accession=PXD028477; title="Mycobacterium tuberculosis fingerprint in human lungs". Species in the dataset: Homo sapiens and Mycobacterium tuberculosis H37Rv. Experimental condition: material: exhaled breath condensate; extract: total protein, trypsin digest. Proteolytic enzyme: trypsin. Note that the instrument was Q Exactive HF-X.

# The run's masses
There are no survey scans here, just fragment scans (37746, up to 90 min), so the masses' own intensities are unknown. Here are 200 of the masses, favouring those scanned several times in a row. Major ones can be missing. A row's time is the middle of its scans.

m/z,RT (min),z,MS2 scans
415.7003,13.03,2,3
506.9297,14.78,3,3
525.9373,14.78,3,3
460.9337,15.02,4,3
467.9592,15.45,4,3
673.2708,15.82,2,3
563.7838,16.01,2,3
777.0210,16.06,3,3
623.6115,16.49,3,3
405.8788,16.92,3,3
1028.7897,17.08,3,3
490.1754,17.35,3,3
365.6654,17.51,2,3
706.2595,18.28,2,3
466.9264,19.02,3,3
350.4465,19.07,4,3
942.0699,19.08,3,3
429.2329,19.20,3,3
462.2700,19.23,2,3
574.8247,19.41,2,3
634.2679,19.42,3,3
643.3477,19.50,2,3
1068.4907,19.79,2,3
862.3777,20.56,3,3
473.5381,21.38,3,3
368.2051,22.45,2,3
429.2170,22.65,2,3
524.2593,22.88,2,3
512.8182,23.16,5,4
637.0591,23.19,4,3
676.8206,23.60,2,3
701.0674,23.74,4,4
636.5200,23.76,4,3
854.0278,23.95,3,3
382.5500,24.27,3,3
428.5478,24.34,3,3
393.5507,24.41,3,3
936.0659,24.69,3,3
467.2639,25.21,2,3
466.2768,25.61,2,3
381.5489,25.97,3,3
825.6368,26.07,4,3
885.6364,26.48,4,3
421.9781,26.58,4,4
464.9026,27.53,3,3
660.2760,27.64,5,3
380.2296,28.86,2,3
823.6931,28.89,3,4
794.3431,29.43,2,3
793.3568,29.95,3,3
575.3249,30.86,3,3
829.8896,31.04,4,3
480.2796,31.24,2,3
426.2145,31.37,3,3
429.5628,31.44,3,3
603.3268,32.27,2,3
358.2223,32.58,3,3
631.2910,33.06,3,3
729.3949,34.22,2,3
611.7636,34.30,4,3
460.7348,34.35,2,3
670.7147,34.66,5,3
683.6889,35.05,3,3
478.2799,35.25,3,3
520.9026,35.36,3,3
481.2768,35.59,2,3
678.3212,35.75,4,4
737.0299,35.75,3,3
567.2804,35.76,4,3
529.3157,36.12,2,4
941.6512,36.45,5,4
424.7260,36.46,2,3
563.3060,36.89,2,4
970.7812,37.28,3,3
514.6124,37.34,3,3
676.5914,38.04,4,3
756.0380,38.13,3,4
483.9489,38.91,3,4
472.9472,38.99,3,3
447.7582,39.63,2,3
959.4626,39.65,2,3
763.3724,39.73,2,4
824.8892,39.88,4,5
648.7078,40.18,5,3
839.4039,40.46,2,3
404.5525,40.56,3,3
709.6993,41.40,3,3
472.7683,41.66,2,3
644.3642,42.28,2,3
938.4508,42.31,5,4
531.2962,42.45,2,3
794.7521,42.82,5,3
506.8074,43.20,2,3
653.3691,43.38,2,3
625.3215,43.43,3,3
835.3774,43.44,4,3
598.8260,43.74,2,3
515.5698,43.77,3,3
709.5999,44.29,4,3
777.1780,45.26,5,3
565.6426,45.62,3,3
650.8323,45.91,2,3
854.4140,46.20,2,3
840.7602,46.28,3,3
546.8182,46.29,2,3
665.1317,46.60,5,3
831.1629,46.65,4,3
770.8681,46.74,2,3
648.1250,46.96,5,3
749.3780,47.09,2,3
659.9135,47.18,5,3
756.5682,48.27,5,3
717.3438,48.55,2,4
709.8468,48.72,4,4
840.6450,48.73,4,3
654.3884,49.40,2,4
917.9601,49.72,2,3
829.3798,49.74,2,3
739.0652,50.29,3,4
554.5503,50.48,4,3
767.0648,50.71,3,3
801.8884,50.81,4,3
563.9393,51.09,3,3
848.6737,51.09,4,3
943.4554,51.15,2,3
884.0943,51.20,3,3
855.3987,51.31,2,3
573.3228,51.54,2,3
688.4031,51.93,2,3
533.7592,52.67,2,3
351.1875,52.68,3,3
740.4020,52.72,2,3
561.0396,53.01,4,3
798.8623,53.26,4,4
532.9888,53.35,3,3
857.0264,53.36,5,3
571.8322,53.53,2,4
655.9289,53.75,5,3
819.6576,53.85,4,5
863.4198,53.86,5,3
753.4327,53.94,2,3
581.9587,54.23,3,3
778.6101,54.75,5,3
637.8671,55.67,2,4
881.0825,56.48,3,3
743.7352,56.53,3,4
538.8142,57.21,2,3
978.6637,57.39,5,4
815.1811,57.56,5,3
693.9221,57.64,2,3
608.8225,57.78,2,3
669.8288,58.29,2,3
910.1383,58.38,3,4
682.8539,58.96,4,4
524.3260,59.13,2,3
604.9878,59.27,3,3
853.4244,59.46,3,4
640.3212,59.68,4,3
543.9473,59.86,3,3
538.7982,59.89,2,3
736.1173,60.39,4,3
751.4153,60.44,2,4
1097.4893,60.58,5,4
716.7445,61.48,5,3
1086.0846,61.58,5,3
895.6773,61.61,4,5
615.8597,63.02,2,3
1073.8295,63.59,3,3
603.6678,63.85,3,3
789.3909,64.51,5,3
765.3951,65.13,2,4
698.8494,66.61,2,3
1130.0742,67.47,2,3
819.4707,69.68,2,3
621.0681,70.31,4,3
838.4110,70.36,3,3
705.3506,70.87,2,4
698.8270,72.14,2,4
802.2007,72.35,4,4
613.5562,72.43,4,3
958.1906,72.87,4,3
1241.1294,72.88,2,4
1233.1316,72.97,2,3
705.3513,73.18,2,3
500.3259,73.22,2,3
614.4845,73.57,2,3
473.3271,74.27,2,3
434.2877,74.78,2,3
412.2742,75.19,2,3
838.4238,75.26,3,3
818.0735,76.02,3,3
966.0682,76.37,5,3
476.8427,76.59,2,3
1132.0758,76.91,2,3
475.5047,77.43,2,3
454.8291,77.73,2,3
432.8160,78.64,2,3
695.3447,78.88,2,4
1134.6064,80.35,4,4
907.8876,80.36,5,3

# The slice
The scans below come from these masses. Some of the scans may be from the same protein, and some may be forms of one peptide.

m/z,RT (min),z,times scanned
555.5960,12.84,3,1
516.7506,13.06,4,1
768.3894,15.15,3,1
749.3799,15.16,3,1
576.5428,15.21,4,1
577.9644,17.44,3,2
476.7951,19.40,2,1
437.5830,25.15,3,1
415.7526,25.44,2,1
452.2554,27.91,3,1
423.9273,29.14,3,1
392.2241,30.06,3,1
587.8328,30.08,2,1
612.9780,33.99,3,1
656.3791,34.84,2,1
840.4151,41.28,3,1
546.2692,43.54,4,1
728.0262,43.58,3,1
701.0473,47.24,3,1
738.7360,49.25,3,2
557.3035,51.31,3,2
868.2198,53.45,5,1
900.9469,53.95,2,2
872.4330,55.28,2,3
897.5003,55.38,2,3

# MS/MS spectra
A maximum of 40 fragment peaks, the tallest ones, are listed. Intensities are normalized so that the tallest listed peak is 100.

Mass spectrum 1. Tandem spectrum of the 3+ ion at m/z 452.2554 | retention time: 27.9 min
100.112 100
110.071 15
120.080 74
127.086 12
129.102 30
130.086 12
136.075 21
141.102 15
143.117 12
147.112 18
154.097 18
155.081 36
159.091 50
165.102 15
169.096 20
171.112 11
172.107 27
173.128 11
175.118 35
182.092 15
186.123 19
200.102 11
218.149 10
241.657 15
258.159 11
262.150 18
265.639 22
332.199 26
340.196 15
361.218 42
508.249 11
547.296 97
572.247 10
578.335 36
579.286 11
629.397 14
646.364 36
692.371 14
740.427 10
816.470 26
Call: QAPGK(+57.02)GLVWVSR (likely)
Annotation:
100.112 100 n/a
110.071 15 n/a
120.080 74 n/a
127.086 12 internal PG-CO
129.102 30 n/a
130.086 12 n/a
136.075 21 n/a
141.102 15 internal AP-CO
143.117 12 internal GL-CO
147.112 18 n/a
154.097 18 n/a
155.081 36 internal PG
159.091 50 imm(W)
165.102 15 n/a
169.096 20 internal AP
171.112 11 internal GL
172.107 27 a2
173.128 11 n/a
175.118 35 y1
182.092 15 b2-H2O
186.123 19 n/a
200.102 11 b2
218.149 10 n/a
241.657 15 n/a
258.159 11 n/a
262.150 18 y2
265.639 22 y4-NH3++
332.199 26 n/a
340.196 15 internal PGK(+57.02)
361.218 42 y3
508.249 11 n/a
547.296 97 y4
572.247 10 n/a
578.335 36 y10++
579.286 11 b6-NH3
629.397 14 n/a
646.364 36 y5
692.371 14 b7-NH3
740.427 10 n/a
816.470 26 y7

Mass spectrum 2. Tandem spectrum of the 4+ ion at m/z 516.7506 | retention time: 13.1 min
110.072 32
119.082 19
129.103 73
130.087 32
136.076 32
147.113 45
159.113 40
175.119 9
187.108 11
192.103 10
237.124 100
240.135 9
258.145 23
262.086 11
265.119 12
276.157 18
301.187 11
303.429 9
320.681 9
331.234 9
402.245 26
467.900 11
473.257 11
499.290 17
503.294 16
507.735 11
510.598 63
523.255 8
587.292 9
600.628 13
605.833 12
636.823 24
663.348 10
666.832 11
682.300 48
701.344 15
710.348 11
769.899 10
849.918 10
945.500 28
Call: TYTC(+57.02)NVDHKPSNTK(+57.02)VDK (unlikely)
Annotation:
110.072 32 imm(H)
119.082 19 n/a
129.103 73 y1-H2O
130.087 32 y1-NH3
136.076 32 imm(Y)
147.113 45 y1
159.113 40 n/a
175.119 9 n/a
187.108 11 n/a
192.103 10 n/a
237.124 100 a2
240.135 9 n/a
258.145 23 n/a
262.086 11 n/a
265.119 12 b2
276.157 18 n/a
301.187 11 n/a
303.429 9 n/a
320.681 9 n/a
331.234 9 n/a
402.245 26 n/a
467.900 11 n/a
473.257 11 y8++
499.290 17 n/a
503.294 16 n/a
507.735 11 n/a
510.598 63 n/a
523.255 8 n/a
587.292 9 n/a
600.628 13 y15+++
605.833 12 y10++
636.823 24 n/a
663.348 10 y11++
666.832 11 n/a
682.300 48 n/a
701.344 15 n/a
710.348 11 n/a
769.899 10 y13++
849.918 10 y14++
945.500 28 y8

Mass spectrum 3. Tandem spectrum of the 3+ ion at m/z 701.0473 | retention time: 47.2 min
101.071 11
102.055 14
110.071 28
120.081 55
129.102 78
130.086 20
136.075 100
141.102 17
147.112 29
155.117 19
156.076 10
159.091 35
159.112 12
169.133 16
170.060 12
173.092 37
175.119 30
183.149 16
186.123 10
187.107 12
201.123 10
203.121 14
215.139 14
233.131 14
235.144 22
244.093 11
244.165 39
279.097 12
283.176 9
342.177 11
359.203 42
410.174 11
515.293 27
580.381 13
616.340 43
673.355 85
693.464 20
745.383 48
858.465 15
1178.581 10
Call: APK(+57.02)LLIYDASNLETGVPSR (unlikely) or (+57.02)-APKLLIYDASNLETGVPSR (unlikely)
Annotation (first sequence):
101.071 11 n/a
102.055 14 imm(E)
110.071 28 n/a
120.081 55 n/a
129.102 78 n/a
130.086 20 n/a
136.075 100 imm(Y)
141.102 17 a2
147.112 29 n/a
155.117 19 n/a
156.076 10 n/a
159.091 35 n/a
159.112 12 n/a
169.133 16 n/a
170.060 12 n/a
173.092 37 n/a
175.119 30 y1
183.149 16 n/a
186.123 10 n/a
187.107 12 n/a
201.123 10 n/a
203.121 14 n/a
215.139 14 n/a
233.131 14 n/a
235.144 22 n/a
244.093 11 n/a
244.165 39 n/a
279.097 12 n/a
283.176 9 n/a
342.177 11 y3-NH3
359.203 42 y3
410.174 11 n/a
515.293 27 y5
580.381 13 b5
616.340 43 y6
673.355 85 n/a
693.464 20 b6
745.383 48 y7
858.465 15 y8
1178.581 10 n/a

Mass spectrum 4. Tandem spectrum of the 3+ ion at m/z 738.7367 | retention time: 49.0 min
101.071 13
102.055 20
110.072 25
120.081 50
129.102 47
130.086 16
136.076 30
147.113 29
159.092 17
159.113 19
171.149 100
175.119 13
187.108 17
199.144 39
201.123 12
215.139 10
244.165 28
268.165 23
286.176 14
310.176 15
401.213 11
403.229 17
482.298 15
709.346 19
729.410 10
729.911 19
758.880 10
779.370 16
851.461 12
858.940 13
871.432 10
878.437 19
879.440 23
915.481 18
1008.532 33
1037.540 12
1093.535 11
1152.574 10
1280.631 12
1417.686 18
Call: VVSVLTVVHQDWLNGKEYK (confident)
Annotation:
101.071 13 imm(Q)
102.055 20 imm(E)
110.072 25 imm(H)
120.081 50 n/a
129.102 47 y1-H2O
130.086 16 y1-NH3
136.076 30 imm(Y)
147.113 29 y1
159.092 17 imm(W)
159.113 19 internal VS-CO
171.149 100 a2
175.119 13 n/a
187.108 17 internal VS
199.144 39 b2
201.123 12 internal TV
215.139 10 internal LT
244.165 28 n/a
268.165 23 b3-H2O
286.176 14 b3
310.176 15 y2
401.213 11 n/a
403.229 17 n/a
482.298 15 n/a
709.346 19 y11++
729.410 10 n/a
729.911 19 b13-H2O++
758.880 10 y12++
779.370 16 n/a
851.461 12 y7
858.940 13 y14++
871.432 10 n/a
878.437 19 n/a
879.440 23 n/a
915.481 18 y15++
1008.532 33 y17++
1037.540 12 y8
1093.535 11 n/a
1152.574 10 y9
1280.631 12 y10
1417.686 18 y11

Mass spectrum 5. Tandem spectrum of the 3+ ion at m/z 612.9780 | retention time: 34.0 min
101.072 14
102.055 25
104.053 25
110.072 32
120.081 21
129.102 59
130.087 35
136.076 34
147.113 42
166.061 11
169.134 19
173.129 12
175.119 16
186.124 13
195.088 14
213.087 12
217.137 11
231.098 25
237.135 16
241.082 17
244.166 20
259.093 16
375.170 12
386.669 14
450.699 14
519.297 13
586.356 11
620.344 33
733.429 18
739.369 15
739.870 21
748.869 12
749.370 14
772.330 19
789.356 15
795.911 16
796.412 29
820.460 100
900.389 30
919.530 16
Call: EEMTK(+57.02)NQVSLTC(+57.02)LVK (likely)
Annotation:
101.072 14 imm(Q)
102.055 25 a1
104.053 25 imm(M)
110.072 32 n/a
120.081 21 n/a
129.102 59 y1-H2O
130.087 35 y1-NH3
136.076 34 n/a
147.113 42 y1
166.061 11 n/a
169.134 19 n/a
173.129 12 n/a
175.119 16 n/a
186.124 13 n/a
195.088 14 n/a
213.087 12 n/a
217.137 11 n/a
231.098 25 a2
237.135 16 n/a
241.082 17 b2-H2O
244.166 20 n/a
259.093 16 b2
375.170 12 internal LTC(+57.02)
386.669 14 b6-H2O++
450.699 14 b7-H2O++
519.297 13 y4
586.356 11 n/a
620.344 33 y5
733.429 18 y6
739.369 15 n/a
739.870 21 n/a
748.869 12 n/a
749.370 14 n/a
772.330 19 b6-H2O
789.356 15 n/a
795.911 16 n/a
796.412 29 n/a
820.460 100 y7
900.389 30 b7-H2O
919.530 16 y8

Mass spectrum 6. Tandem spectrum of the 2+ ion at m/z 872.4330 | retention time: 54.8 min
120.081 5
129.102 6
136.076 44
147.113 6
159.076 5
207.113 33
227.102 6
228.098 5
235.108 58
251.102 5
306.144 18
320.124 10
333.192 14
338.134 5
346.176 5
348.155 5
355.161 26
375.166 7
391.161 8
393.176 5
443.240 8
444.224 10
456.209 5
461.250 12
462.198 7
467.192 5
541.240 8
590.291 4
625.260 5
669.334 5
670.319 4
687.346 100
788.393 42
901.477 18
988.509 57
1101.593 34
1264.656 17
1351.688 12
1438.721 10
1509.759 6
Call: YAASSYLSLTPEQWK (confident)
Annotation:
120.081 5 n/a
129.102 6 y1-H2O
136.076 44 imm(Y)
147.113 6 y1
159.076 5 internal AS
207.113 33 a2
227.102 6 internal PE
228.098 5 n/a
235.108 58 b2
251.102 5 internal SY
306.144 18 b3
320.124 10 internal SSY-H2O
333.192 14 y2
338.134 5 internal SSY
346.176 5 n/a
348.155 5 n/a
355.161 26 internal PEQ
375.166 7 b4-H2O
391.161 8 n/a
393.176 5 b4
443.240 8 y3-H2O
444.224 10 y3-NH3
456.209 5 internal TPEQ
461.250 12 y3
462.198 7 b5-H2O
467.192 5 n/a
541.240 8 internal PEQW
590.291 4 y4
625.260 5 b6-H2O
669.334 5 y5-H2O
670.319 4 y5-NH3
687.346 100 y5
788.393 42 y6
901.477 18 y7
988.509 57 y8
1101.593 34 y9
1264.656 17 y10
1351.688 12 y11
1438.721 10 y12
1509.759 6 y13

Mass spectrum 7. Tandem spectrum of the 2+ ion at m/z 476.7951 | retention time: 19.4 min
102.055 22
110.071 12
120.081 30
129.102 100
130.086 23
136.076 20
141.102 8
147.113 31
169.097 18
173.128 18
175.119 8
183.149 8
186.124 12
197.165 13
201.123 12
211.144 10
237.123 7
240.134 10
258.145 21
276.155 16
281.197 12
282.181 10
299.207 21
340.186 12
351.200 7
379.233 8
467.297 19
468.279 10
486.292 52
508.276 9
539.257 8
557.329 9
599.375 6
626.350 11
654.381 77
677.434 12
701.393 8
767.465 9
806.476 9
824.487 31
Call: KGLPAPIEK (confident)
Annotation:
102.055 22 imm(E)
110.071 12 n/a
120.081 30 n/a
129.102 100 y1-H2O
130.086 23 y1-NH3
136.076 20 n/a
141.102 8 n/a
147.113 31 y1
169.097 18 b2-NH3
173.128 18 n/a
175.119 8 n/a
183.149 8 internal LP-CO
186.124 12 b2
197.165 13 n/a
201.123 12 n/a
211.144 10 internal LP
237.123 7 n/a
240.134 10 n/a
258.145 21 y2-H2O
276.155 16 y2
281.197 12 b3-H2O
282.181 10 b3-NH3
299.207 21 b3
340.186 12 internal PIE
351.200 7 n/a
379.233 8 b4-NH3
467.297 19 b5
468.279 10 precursor-NH3++
486.292 52 y4
508.276 9 internal PAPIE
539.257 8 n/a
557.329 9 y5
599.375 6 n/a
626.350 11 n/a
654.381 77 y6
677.434 12 b7
701.393 8 n/a
767.465 9 y7
806.476 9 b8
824.487 31 y8

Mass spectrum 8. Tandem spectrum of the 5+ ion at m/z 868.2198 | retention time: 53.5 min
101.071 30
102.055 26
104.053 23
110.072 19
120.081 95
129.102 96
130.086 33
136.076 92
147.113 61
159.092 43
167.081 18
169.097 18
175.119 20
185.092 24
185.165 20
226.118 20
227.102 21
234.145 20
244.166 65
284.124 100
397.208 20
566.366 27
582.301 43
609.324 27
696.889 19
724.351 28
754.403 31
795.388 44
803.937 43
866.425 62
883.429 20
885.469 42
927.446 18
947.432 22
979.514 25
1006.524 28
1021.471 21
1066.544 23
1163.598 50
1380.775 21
Call: TPEVTC(+57.02)VVVDVSHEDPEVQFNWYVDGVEVHNAK(+57.02)TKPR (unlikely) or TPEVTC(+57.02)VVVDVSHEDPEVQFNWYVDGVEVHNAKTK(+57.02)PR (unlikely)
Annotation (first sequence):
101.071 30 imm(Q)
102.055 26 imm(E)
104.053 23 n/a
110.072 19 imm(H)
120.081 95 imm(F)
129.102 96 n/a
130.086 33 n/a
136.076 92 imm(Y)
147.113 61 n/a
159.092 43 imm(W)
167.081 18 n/a
169.097 18 n/a
175.119 20 y1
185.092 24 n/a
185.165 20 n/a
226.118 20 n/a
227.102 21 n/a
234.145 20 n/a
244.166 65 n/a
284.124 100 n/a
397.208 20 n/a
566.366 27 n/a
582.301 43 n/a
609.324 27 n/a
696.889 19 y12++
724.351 28 n/a
754.403 31 y13++
795.388 44 n/a
803.937 43 y14++
866.425 62 n/a
883.429 20 n/a
885.469 42 y15++
927.446 18 n/a
947.432 22 b17++
979.514 25 n/a
1006.524 28 n/a
1021.471 21 n/a
1066.544 23 n/a
1163.598 50 n/a
1380.775 21 n/a

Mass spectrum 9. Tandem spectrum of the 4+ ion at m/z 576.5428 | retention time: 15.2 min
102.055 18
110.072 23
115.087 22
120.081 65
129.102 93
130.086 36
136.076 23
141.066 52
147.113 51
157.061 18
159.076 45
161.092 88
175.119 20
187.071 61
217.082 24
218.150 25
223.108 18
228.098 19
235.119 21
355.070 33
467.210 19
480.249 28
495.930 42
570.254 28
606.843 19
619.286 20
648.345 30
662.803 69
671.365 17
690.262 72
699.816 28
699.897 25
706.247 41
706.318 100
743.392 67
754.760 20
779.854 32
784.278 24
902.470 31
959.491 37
Call: ADSSPVKAGVETTTPSK(+57.02)QSNNK (unlikely)
Annotation:
102.055 18 imm(E)
110.072 23 n/a
115.087 22 n/a
120.081 65 n/a
129.102 93 y1-H2O
130.086 36 y1-NH3
136.076 23 n/a
141.066 52 n/a
147.113 51 y1
157.061 18 n/a
159.076 45 a2
161.092 88 n/a
175.119 20 n/a
187.071 61 b2
217.082 24 n/a
218.150 25 n/a
223.108 18 y4-NH3++
228.098 19 n/a
235.119 21 n/a
355.070 33 n/a
467.210 19 n/a
480.249 28 y8++
495.930 42 n/a
570.254 28 n/a
606.843 19 n/a
619.286 20 n/a
648.345 30 y18+++
662.803 69 n/a
671.365 17 n/a
690.262 72 n/a
699.816 28 n/a
699.897 25 n/a
706.247 41 n/a
706.318 100 n/a
743.392 67 n/a
754.760 20 n/a
779.854 32 n/a
784.278 24 n/a
902.470 31 n/a
959.491 37 y8

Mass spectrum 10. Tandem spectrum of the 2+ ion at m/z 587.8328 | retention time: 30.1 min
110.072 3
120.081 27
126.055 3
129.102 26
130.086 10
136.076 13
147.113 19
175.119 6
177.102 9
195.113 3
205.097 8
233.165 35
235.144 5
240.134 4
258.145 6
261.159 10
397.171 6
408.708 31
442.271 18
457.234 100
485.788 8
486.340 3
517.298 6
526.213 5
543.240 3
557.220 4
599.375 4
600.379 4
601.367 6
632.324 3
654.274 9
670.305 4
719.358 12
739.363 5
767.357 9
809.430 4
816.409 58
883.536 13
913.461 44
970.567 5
Call: GFSPK(+57.02)DVLVR (likely)
Annotation:
110.072 3 n/a
120.081 27 imm(F)
126.055 3 n/a
129.102 26 n/a
130.086 10 n/a
136.076 13 n/a
147.113 19 n/a
175.119 6 y1
177.102 9 a2
195.113 3 n/a
205.097 8 b2
233.165 35 n/a
235.144 5 n/a
240.134 4 n/a
258.145 6 n/a
261.159 10 n/a
397.171 6 n/a
408.708 31 n/a
442.271 18 y7++
457.234 100 n/a
485.788 8 y8++
486.340 3 y4
517.298 6 n/a
526.213 5 n/a
543.240 3 n/a
557.220 4 n/a
599.375 4 n/a
600.379 4 n/a
601.367 6 y5
632.324 3 n/a
654.274 9 n/a
670.305 4 n/a
719.358 12 n/a
739.363 5 n/a
767.357 9 n/a
809.430 4 n/a
816.409 58 n/a
883.536 13 y7
913.461 44 n/a
970.567 5 y8

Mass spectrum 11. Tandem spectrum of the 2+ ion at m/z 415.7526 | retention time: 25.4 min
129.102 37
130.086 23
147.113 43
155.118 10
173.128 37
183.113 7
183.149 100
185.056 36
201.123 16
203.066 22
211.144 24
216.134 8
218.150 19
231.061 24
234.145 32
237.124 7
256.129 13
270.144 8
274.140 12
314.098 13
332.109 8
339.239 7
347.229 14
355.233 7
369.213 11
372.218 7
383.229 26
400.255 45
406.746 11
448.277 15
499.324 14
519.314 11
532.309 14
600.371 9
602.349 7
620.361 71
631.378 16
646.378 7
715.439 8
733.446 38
Call: PLTATLSK (confident)
Annotation:
129.102 37 y1-H2O
130.086 23 y1-NH3
147.113 43 y1
155.118 10 n/a
173.128 37 internal LS-CO
183.113 7 internal LS-H2O
183.149 100 a2
185.056 36 n/a
201.123 16 internal LS
203.066 22 n/a
211.144 24 b2
216.134 8 y2-H2O
218.150 19 n/a
231.061 24 n/a
234.145 32 y2
237.124 7 n/a
256.129 13 internal TAT-H2O
270.144 8 n/a
274.140 12 internal TAT
314.098 13 n/a
332.109 8 n/a
339.239 7 n/a
347.229 14 y3
355.233 7 a4
369.213 11 n/a
372.218 7 n/a
383.229 26 b4
400.255 45 n/a
406.746 11 precursor-H2O++
448.277 15 y4
499.324 14 n/a
519.314 11 y5
532.309 14 n/a
600.371 9 n/a
602.349 7 y6-H2O
620.361 71 y6
631.378 16 n/a
646.378 7 n/a
715.439 8 y7-H2O
733.446 38 y7

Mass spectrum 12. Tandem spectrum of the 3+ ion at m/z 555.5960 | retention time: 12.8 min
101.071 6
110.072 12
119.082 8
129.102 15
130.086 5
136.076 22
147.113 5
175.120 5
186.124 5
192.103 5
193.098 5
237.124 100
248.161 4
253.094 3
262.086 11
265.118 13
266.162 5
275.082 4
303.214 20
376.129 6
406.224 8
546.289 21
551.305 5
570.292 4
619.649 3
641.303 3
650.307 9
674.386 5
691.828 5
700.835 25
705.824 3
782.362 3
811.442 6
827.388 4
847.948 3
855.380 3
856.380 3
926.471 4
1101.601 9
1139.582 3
Call: TYTC(+57.02)NVDHKPSNTK (confident)
Annotation:
101.071 6 n/a
110.072 12 imm(H)
119.082 8 n/a
129.102 15 y1-H2O
130.086 5 y1-NH3
136.076 22 imm(Y)
147.113 5 y1
175.120 5 n/a
186.124 5 n/a
192.103 5 n/a
193.098 5 n/a
237.124 100 a2
248.161 4 y2
253.094 3 internal DH
262.086 11 internal TC(+57.02)
265.118 13 b2
266.162 5 internal HK
275.082 4 internal C(+57.02)N
303.214 20 n/a
376.129 6 internal TC(+57.02)N
406.224 8 y7++
546.289 21 y5
551.305 5 n/a
570.292 4 y10++
619.649 3 n/a
641.303 3 y11-H2O++
650.307 9 y11++
674.386 5 y6
691.828 5 y12-H2O++
700.835 25 y12++
705.824 3 n/a
782.362 3 y13++
811.442 6 y7
827.388 4 n/a
847.948 3 n/a
855.380 3 n/a
856.380 3 n/a
926.471 4 y8
1101.601 9 n/a
1139.582 3 y10

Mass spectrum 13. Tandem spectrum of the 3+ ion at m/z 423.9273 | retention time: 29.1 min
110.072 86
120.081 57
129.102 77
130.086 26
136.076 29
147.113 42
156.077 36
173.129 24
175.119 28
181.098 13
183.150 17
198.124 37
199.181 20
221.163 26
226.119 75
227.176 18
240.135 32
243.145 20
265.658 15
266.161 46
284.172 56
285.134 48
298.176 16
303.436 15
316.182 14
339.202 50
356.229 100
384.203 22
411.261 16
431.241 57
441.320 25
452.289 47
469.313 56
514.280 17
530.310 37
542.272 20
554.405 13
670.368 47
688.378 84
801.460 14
Call: GK(+57.02)LLIGTVFHK (unlikely) or (+57.02)-GKLLIGTVFHK (unlikely) or (+57.02)-GKILIGTVFHK (unlikely)
Annotation (first sequence):
110.072 86 imm(H)
120.081 57 imm(F)
129.102 77 y1-H2O
130.086 26 y1-NH3
136.076 29 n/a
147.113 42 y1
156.077 36 n/a
173.129 24 n/a
175.119 28 n/a
181.098 13 n/a
183.150 17 n/a
198.124 37 n/a
199.181 20 internal LL-CO
221.163 26 n/a
226.119 75 b2-NH3
227.176 18 internal LL
240.135 32 n/a
243.145 20 b2
265.658 15 y4++
266.161 46 y2-H2O
284.172 56 y2
285.134 48 internal FH
298.176 16 n/a
303.436 15 n/a
316.182 14 y5++
339.202 50 b3-NH3
356.229 100 b3
384.203 22 internal VFH
411.261 16 n/a
431.241 57 y3
441.320 25 a4
452.289 47 b4-NH3
469.313 56 b4
514.280 17 n/a
530.310 37 y4
542.272 20 n/a
554.405 13 n/a
670.368 47 y6-H2O
688.378 84 y6
801.460 14 y7

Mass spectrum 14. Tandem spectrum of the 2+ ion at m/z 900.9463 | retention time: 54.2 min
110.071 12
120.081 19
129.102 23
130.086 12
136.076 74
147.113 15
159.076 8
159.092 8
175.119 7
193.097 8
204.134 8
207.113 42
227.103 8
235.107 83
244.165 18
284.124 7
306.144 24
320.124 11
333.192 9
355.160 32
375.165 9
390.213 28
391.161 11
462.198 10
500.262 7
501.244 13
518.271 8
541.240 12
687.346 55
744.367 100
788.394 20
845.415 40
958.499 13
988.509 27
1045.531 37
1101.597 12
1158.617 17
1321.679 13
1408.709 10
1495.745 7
Call: YAASSYLSLTPEQWK(+57.02) (unlikely)
Annotation:
110.071 12 n/a
120.081 19 n/a
129.102 23 n/a
130.086 12 n/a
136.076 74 imm(Y)
147.113 15 n/a
159.076 8 internal AS
159.092 8 imm(W)
175.119 7 n/a
193.097 8 n/a
204.134 8 y1
207.113 42 a2
227.103 8 internal PE
235.107 83 b2
244.165 18 n/a
284.124 7 n/a
306.144 24 b3
320.124 11 n/a
333.192 9 n/a
355.160 32 internal PEQ
375.165 9 b4-H2O
390.213 28 y2
391.161 11 n/a
462.198 10 b5-H2O
500.262 7 y3-H2O
501.244 13 y3-NH3
518.271 8 y3
541.240 12 internal PEQW
687.346 55 n/a
744.367 100 y5
788.394 20 n/a
845.415 40 y6
958.499 13 y7
988.509 27 n/a
1045.531 37 y8
1101.597 12 n/a
1158.617 17 y9
1321.679 13 y10
1408.709 10 y11
1495.745 7 y12

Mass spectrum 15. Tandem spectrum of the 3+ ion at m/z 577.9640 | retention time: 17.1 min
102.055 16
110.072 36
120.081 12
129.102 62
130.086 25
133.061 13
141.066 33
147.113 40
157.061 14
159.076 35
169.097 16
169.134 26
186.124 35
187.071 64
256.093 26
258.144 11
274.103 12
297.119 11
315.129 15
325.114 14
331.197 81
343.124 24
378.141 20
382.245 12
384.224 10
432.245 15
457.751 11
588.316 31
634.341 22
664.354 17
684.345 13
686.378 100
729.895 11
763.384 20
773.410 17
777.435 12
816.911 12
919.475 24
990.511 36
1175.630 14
Call: ADSSPVK(+57.02)AGVETTTPSK (probable)
Annotation:
102.055 16 imm(E)
110.072 36 n/a
120.081 12 n/a
129.102 62 y1-H2O
130.086 25 y1-NH3
133.061 13 n/a
141.066 33 n/a
147.113 40 y1
157.061 14 n/a
159.076 35 a2
169.097 16 n/a
169.134 26 n/a
186.124 35 n/a
187.071 64 b2
256.093 26 b3-H2O
258.144 11 y5-H2O++
274.103 12 b3
297.119 11 n/a
315.129 15 n/a
325.114 14 n/a
331.197 81 y3
343.124 24 b4-H2O
378.141 20 n/a
382.245 12 internal PVK(+57.02)
384.224 10 n/a
432.245 15 y4
457.751 11 n/a
588.316 31 y11++
634.341 22 y6
664.354 17 n/a
684.345 13 n/a
686.378 100 y13++
729.895 11 y14++
763.384 20 y7
773.410 17 y15++
777.435 12 n/a
816.911 12 n/a
919.475 24 y9
990.511 36 y10
1175.630 14 y11

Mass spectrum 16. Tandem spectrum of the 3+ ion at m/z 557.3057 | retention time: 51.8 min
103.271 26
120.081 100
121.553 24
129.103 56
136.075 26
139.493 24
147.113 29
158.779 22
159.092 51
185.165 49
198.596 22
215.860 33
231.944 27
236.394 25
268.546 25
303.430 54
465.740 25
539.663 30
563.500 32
Call: no reliable match

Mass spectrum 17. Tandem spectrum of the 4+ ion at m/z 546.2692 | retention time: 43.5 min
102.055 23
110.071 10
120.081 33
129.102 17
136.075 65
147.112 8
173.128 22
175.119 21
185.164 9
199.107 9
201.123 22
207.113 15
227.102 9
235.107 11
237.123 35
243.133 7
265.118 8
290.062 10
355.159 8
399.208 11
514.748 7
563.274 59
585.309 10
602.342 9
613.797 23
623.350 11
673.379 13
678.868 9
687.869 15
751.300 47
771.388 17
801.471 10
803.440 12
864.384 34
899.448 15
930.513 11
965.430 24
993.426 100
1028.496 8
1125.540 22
Against scan 6, the neutral mass is about 438.20 Da heavier. Shared peaks include scan 6's b2. Moved by the same mass: that scan's y1 to 585.309 (y4 here), y2 to 771.388 (y5 here), y3 to 899.448 (y6 here), y4 to 1028.496 (y7 here), y5 to 1125.540 (y8 here).
Call: YAASSYLSLTPEQWK(+58.01)SHR (likely)
Annotation:
102.055 23 imm(E)
110.071 10 imm(H)
120.081 33 n/a
129.102 17 n/a
136.075 65 imm(Y)
147.112 8 n/a
173.128 22 n/a
175.119 21 y1
185.164 9 n/a
199.107 9 n/a
201.123 22 n/a
207.113 15 a2
227.102 9 n/a
235.107 11 b2
237.123 35 n/a
243.133 7 n/a
265.118 8 n/a
290.062 10 n/a
355.159 8 internal PEQ
399.208 11 y3
514.748 7 y7++
563.274 59 y8++
585.309 10 y4
602.342 9 n/a
613.797 23 y9++
623.350 11 n/a
673.379 13 n/a
678.868 9 n/a
687.869 15 n/a
751.300 47 n/a
771.388 17 y5
801.471 10 n/a
803.440 12 n/a
864.384 34 n/a
899.448 15 y6
930.513 11 n/a
965.430 24 n/a
993.426 100 n/a
1028.496 8 y7
1125.540 22 y8

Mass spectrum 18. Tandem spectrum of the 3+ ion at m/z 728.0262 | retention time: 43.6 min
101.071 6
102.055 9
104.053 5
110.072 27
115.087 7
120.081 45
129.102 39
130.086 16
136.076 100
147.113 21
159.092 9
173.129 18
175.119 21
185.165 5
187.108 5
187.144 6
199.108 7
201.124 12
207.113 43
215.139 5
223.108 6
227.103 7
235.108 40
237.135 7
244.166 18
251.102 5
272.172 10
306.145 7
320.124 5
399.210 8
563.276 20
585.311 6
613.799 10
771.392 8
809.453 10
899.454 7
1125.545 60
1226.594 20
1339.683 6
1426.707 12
Against scan 6, the neutral mass is about 438.21 Da heavier. Shared peaks include that scan's b2 and b3. Shifted by that mass: that scan's y1 to 585.311 (y4 here), y2 to 771.392 (y5 here), y3 to 899.454 (y6 here), y5 to 1125.545 (y8 here), y6 to 1226.594 (y9 here).
Call: YAASSYLSLTPEQWK(+58.01)SHR (likely)
Annotation:
101.071 6 imm(Q)
102.055 9 imm(E)
104.053 5 n/a
110.072 27 imm(H)
115.087 7 n/a
120.081 45 n/a
129.102 39 n/a
130.086 16 n/a
136.076 100 imm(Y)
147.113 21 n/a
159.092 9 imm(W)
173.129 18 internal LS-CO
175.119 21 y1
185.165 5 n/a
187.108 5 n/a
187.144 6 internal LT-CO
199.108 7 internal TP
201.124 12 internal LS
207.113 43 a2
215.139 5 internal LT
223.108 6 internal SY-CO
227.103 7 internal PE
235.108 40 b2
237.135 7 n/a
244.166 18 n/a
251.102 5 internal SY
272.172 10 n/a
306.145 7 b3
320.124 5 n/a
399.210 8 y3
563.276 20 y8++
585.311 6 y4
613.799 10 y9++
771.392 8 y5
809.453 10 n/a
899.454 7 y6
1125.545 60 y8
1226.594 20 y9
1339.683 6 y10
1426.707 12 y11

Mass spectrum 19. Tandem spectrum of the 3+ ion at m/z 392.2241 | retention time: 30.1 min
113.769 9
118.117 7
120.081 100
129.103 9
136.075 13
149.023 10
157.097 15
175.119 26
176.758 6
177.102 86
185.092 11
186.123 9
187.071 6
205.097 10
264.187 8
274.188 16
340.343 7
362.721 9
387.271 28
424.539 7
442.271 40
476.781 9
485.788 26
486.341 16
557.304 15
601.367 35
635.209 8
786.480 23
Call: GFSPK(+57.02)DVLVR (likely)
Annotation:
113.769 9 n/a
118.117 7 n/a
120.081 100 imm(F)
129.103 9 n/a
136.075 13 n/a
149.023 10 n/a
157.097 15 internal SP-CO
175.119 26 y1
176.758 6 n/a
177.102 86 a2
185.092 11 internal SP
186.123 9 n/a
187.071 6 n/a
205.097 10 b2
264.187 8 n/a
274.188 16 y2
340.343 7 n/a
362.721 9 n/a
387.271 28 y3
424.539 7 n/a
442.271 40 y7++
476.781 9 y8-H2O++
485.788 26 y8++
486.341 16 y4
557.304 15 n/a
601.367 35 y5
635.209 8 n/a
786.480 23 y6

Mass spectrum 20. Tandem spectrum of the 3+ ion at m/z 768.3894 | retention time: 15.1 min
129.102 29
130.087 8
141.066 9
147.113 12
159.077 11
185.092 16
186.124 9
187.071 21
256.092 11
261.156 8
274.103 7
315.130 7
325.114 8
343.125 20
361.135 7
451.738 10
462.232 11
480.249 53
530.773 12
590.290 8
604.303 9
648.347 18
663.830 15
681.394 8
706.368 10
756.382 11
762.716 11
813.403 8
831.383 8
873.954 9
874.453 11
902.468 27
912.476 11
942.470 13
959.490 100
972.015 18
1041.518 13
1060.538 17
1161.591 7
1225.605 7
Relative to scan 15, the neutral mass is about 571.28 Da heavier. Recurring here: scan 15's b2, b3 and y1. Shifted by that mass, divided by the ion's charge: scan 15's y11++ to 873.954 (y16++ here), y13++ to 972.015 (y18++ here).
Call: ADSSPVKAGVETTTPSK(+57.02)QSNNK (likely)
Annotation:
129.102 29 y1-H2O
130.087 8 y1-NH3
141.066 9 n/a
147.113 12 y1
159.077 11 a2
185.092 16 internal SP
186.124 9 n/a
187.071 21 b2
256.092 11 b3-H2O
261.156 8 y2
274.103 7 b3
315.130 7 n/a
325.114 8 n/a
343.125 20 b4-H2O
361.135 7 b4
451.738 10 n/a
462.232 11 y4
480.249 53 y8++
530.773 12 y9++
590.290 8 y5
604.303 9 n/a
648.347 18 n/a
663.830 15 b14-H2O++
681.394 8 n/a
706.368 10 y20+++
756.382 11 b8
762.716 11 precursor-NH3+++
813.403 8 b9
831.383 8 n/a
873.954 9 y16++
874.453 11 y16++ iso1
902.468 27 n/a
912.476 11 b10
942.470 13 y8-NH3
959.490 100 y8
972.015 18 y18++
1041.518 13 b11
1060.538 17 y9
1161.591 7 y10
1225.605 7 b13-H2O

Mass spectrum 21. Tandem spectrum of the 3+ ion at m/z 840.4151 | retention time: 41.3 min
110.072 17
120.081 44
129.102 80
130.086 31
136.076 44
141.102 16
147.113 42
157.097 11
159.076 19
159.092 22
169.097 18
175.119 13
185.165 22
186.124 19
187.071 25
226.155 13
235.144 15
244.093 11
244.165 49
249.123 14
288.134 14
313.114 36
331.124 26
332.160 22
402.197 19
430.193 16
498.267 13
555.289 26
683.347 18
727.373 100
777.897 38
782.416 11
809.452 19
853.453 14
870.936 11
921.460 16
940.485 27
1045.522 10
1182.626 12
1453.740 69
Call: DASGVTFTWTPSSGK(+57.02)SAVQGPPER (likely)
Annotation:
110.072 17 n/a
120.081 44 imm(F)
129.102 80 internal GV-CO
130.086 31 n/a
136.076 44 n/a
141.102 16 n/a
147.113 42 n/a
157.097 11 internal GV
159.076 19 a2
159.092 22 imm(W)
169.097 18 n/a
175.119 13 y1
185.165 22 n/a
186.124 19 n/a
187.071 25 b2
226.155 13 n/a
235.144 15 n/a
244.093 11 n/a
244.165 49 n/a
249.123 14 internal TF
288.134 14 internal TW
313.114 36 b4-H2O
331.124 26 b4
332.160 22 n/a
402.197 19 a5
430.193 16 b5
498.267 13 y4
555.289 26 y5
683.347 18 y6
727.373 100 y14++
777.897 38 y15++
782.416 11 y7
809.452 19 n/a
853.453 14 y8
870.936 11 y16++
921.460 16 y17++
940.485 27 y9
1045.522 10 y19++
1182.626 12 y11
1453.740 69 y14

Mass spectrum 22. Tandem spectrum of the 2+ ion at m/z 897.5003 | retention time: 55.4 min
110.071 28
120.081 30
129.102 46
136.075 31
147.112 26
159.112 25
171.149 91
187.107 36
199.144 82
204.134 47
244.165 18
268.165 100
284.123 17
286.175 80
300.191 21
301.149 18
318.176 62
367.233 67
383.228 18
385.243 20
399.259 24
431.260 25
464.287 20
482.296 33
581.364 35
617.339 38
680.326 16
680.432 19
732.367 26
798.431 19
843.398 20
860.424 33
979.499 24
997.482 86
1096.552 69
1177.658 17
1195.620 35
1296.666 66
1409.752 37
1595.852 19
Compared with scan 4, this peptide measures about 420.20 Da lighter. Shared peaks include scan 4's b2, b3 and y1. Shifted by that mass: scan 4's y7 to 431.260 (y4 here), y8 to 617.339 (y5 here), y9 to 732.367 (y6 here), y10 to 860.424 (y7 here), y11 to 997.482 (y8 here).
Call: VVSVLTVVHQDWLNGK (confident)
Annotation:
110.071 28 imm(H)
120.081 30 n/a
129.102 46 y1-H2O
136.075 31 n/a
147.112 26 y1
159.112 25 n/a
171.149 91 a2
187.107 36 y2-NH3
199.144 82 b2
204.134 47 y2
244.165 18 n/a
268.165 100 b3-H2O
284.123 17 n/a
286.175 80 b3
300.191 21 internal SVL
301.149 18 y3-NH3
318.176 62 y3
367.233 67 b4-H2O
383.228 18 n/a
385.243 20 b4
399.259 24 internal VSVL
431.260 25 y4
464.287 20 n/a
482.296 33 n/a
581.364 35 b6-H2O
617.339 38 y5
680.326 16 n/a
680.432 19 b7-H2O
732.367 26 y6
798.431 19 y14++
843.398 20 y7-NH3
860.424 33 y7
979.499 24 n/a
997.482 86 y8
1096.552 69 y9
1177.658 17 b11
1195.620 35 y10
1296.666 66 y11
1409.752 37 y12
1595.852 19 y14

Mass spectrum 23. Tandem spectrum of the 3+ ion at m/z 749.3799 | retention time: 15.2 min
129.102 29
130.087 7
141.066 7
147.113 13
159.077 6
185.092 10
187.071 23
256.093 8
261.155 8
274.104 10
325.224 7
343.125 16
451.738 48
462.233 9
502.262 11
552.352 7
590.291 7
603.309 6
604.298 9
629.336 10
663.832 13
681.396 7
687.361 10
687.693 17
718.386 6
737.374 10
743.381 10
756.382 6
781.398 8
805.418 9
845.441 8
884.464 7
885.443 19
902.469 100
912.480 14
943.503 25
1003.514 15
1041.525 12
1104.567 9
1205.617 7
Compared with scan 15, this peptide measures about 514.25 Da heavier. The peaks in common include scan 15's b2, b3 and y1. Moved by the same mass, divided by the ion's charge: that scan's y11++ to 845.441 (y16++ here), y13++ to 943.503 (y18++ here).
Call: ADSSPVKAGVETTTPSKQSNNK (confident)
Annotation:
129.102 29 y1-H2O
130.087 7 y1-NH3
141.066 7 n/a
147.113 13 y1
159.077 6 a2
185.092 10 internal SP
187.071 23 b2
256.093 8 b3-H2O
261.155 8 y2
274.104 10 b3
325.224 7 internal PVK
343.125 16 b4-H2O
451.738 48 y8++
462.233 9 y4
502.262 11 y9++
552.352 7 internal PVKAGV
590.291 7 y5
603.309 6 y11++
604.298 9 n/a
629.336 10 n/a
663.832 13 b14-H2O++
681.396 7 n/a
687.361 10 y20+++
687.693 17 y20+++ iso1
718.386 6 y6
737.374 10 n/a
743.381 10 precursor-H2O+++
756.382 6 b8
781.398 8 y15++
805.418 9 y7
845.441 8 y16++
884.464 7 y8-H2O
885.443 19 y8-NH3
902.469 100 y8
912.480 14 b10
943.503 25 y18++
1003.514 15 y9
1041.525 12 b11
1104.567 9 y10
1205.617 7 y11

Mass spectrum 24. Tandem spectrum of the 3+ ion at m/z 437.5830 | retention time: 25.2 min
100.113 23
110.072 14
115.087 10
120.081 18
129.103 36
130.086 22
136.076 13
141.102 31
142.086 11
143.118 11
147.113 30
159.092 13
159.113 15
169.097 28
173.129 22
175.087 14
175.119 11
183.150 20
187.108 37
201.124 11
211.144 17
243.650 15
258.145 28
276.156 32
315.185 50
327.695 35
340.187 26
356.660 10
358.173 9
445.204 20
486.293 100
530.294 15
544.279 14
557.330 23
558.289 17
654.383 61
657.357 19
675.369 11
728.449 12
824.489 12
Compared with scan 7, the neutral mass is about 358.15 Da heavier. Shared peaks include that scan's y1, y2, y4, y5, y6 and y8. Shifted by that mass: scan 7's b2 to 544.279 (b5 here), b3 to 657.357 (b6 here).
Call: VSNK(+58.01)GLPAPIEK (likely)
Annotation:
100.113 23 n/a
110.072 14 n/a
115.087 10 n/a
120.081 18 n/a
129.103 36 y1-H2O
130.086 22 y1-NH3
136.076 13 n/a
141.102 31 n/a
142.086 11 n/a
143.118 11 n/a
147.113 30 y1
159.092 13 n/a
159.113 15 a2
169.097 28 b2-H2O
173.129 22 n/a
175.087 14 n/a
175.119 11 n/a
183.150 20 internal LP-CO
187.108 37 b2
201.124 11 n/a
211.144 17 internal LP
243.650 15 y4++
258.145 28 y2-H2O
276.156 32 y2
315.185 50 n/a
327.695 35 y6++
340.187 26 internal PIE
356.660 10 n/a
358.173 9 internal NK(+58.01)G
445.204 20 internal SNK(+58.01)G
486.293 100 y4
530.294 15 n/a
544.279 14 b5
557.330 23 y5
558.289 17 n/a
654.383 61 y6
657.357 19 b6
675.369 11 n/a
728.449 12 n/a
824.489 12 y8

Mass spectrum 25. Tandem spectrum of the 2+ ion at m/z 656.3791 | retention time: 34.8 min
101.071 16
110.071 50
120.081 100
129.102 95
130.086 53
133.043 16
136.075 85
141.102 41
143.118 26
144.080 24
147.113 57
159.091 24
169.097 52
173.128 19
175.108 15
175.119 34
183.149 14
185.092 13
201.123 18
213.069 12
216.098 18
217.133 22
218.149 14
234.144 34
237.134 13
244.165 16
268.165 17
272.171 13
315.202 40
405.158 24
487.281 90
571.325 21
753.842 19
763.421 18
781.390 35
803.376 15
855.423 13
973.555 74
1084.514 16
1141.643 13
Call: GLPAPIEK(+58.01)TISK (likely)
Annotation:
101.071 16 n/a
110.071 50 n/a
120.081 100 n/a
129.102 95 y1-H2O
130.086 53 y1-NH3
133.043 16 n/a
136.075 85 n/a
141.102 41 n/a
143.118 26 a2
144.080 24 n/a
147.113 57 y1
159.091 24 n/a
169.097 52 n/a
173.128 19 n/a
175.108 15 n/a
175.119 34 n/a
183.149 14 n/a
185.092 13 n/a
201.123 18 n/a
213.069 12 n/a
216.098 18 n/a
217.133 22 n/a
218.149 14 n/a
234.144 34 y2
237.134 13 n/a
244.165 16 n/a
268.165 17 b3
272.171 13 n/a
315.202 40 n/a
405.158 24 n/a
487.281 90 y8++
571.325 21 y10++
753.842 19 n/a
763.421 18 y6
781.390 35 n/a
803.376 15 n/a
855.423 13 n/a
973.555 74 y8
1084.514 16 n/a
1141.643 13 y10

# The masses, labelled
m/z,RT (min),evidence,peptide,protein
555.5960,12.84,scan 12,TYTC(+57.02)NVDHKPSNTK,IGHG2 (or a close relative)
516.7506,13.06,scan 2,TYTC(+57.02)NVDHKPSNTK(+57.02)VDK (only a guess),"IGHG2 (or a close relative), if the peptide is right"
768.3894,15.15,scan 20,ADSSPVKAGVETTTPSK(+57.02)QSNNK (uncertain),"IGLC2 (or a close relative), if the peptide is right"
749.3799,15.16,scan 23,ADSSPVKAGVETTTPSKQSNNK,IGLC2 (or a close relative)
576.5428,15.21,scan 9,ADSSPVKAGVETTTPSK(+57.02)QSNNK (only a guess),"IGLC2 (or a close relative), if the peptide is right"
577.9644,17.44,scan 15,ADSSPVK(+57.02)AGVETTTPSK,IGLC2 (or a close relative)
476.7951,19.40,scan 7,KGLPAPIEK,IGHG2
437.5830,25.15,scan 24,VSNK(+58.01)GLPAPIEK (uncertain),"IGHG2, if the peptide is right"
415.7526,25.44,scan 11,PLTATLSK,IGHA1
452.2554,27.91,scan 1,QAPGK(+57.02)GLVWVSR (uncertain),"IGHV3-74, if the peptide is right"
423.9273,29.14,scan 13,GK(+57.02)LLIGTVFHK (only a guess),"PON1 (or a close relative), if the peptide is right"
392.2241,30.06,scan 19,GFSPK(+57.02)DVLVR (uncertain),"IGHA1 (or a close relative), if the peptide is right"
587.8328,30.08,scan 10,GFSPK(+57.02)DVLVR (uncertain),"IGHA1 (or a close relative), if the peptide is right"
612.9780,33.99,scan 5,EEMTK(+57.02)NQVSLTC(+57.02)LVK (uncertain),"IGHG2 (or a close relative), if the peptide is right"
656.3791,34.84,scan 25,GLPAPIEK(+58.01)TISK (uncertain),"IGHG2, if the peptide is right"
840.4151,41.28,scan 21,DASGVTFTWTPSSGK(+57.02)SAVQGPPER (uncertain),"IGHA1, if the peptide is right"
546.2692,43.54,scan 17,YAASSYLSLTPEQWK(+58.01)SHR (uncertain),"IGLC2 (or a close relative), if the peptide is right"
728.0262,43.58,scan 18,YAASSYLSLTPEQWK(+58.01)SHR (uncertain),"IGLC2 (or a close relative), if the peptide is right"
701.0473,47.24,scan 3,APK(+57.02)LLIYDASNLETGVPSR (only a guess),"IGKV1-33, if the peptide is right"
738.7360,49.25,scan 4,VVSVLTVVHQDWLNGKEYK,IGHG2
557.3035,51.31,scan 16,unknown,-
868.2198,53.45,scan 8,TPEVTC(+57.02)VVVDVSHEDPEVQFNWYVDGVEVHNAK(+57.02)TKPR (only a guess),"IGHG2, if the peptide is right"
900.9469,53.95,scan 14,YAASSYLSLTPEQWK(+57.02) (only a guess),"IGLC2 (or a close relative), if the peptide is right"
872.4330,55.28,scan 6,YAASSYLSLTPEQWK,IGLC2 (or a close relative)
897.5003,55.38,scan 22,VVSVLTVVHQDWLNGK,IGHG2

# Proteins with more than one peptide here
- Scans 4, 7, 12 and 22: 4 peptides of Immunoglobulin heavy constant gamma 2 (IGHG2, P01859). These scans cover residues 80-93, 181-199 and 205-213 of its 395 residues. 1 of the peptides could also come from a close relative. Scans 2, 5, 8, 24 and 25 may belong here too.
- Scans 6, 15 and 23: 3 peptides of Immunoglobulin lambda constant 2 (IGLC2, P0DOY2). These scans cover residues 44-80 of its 106 residues. Each could also come from a close relative. Scans 9, 14, 17, 18 and 20 may belong here too.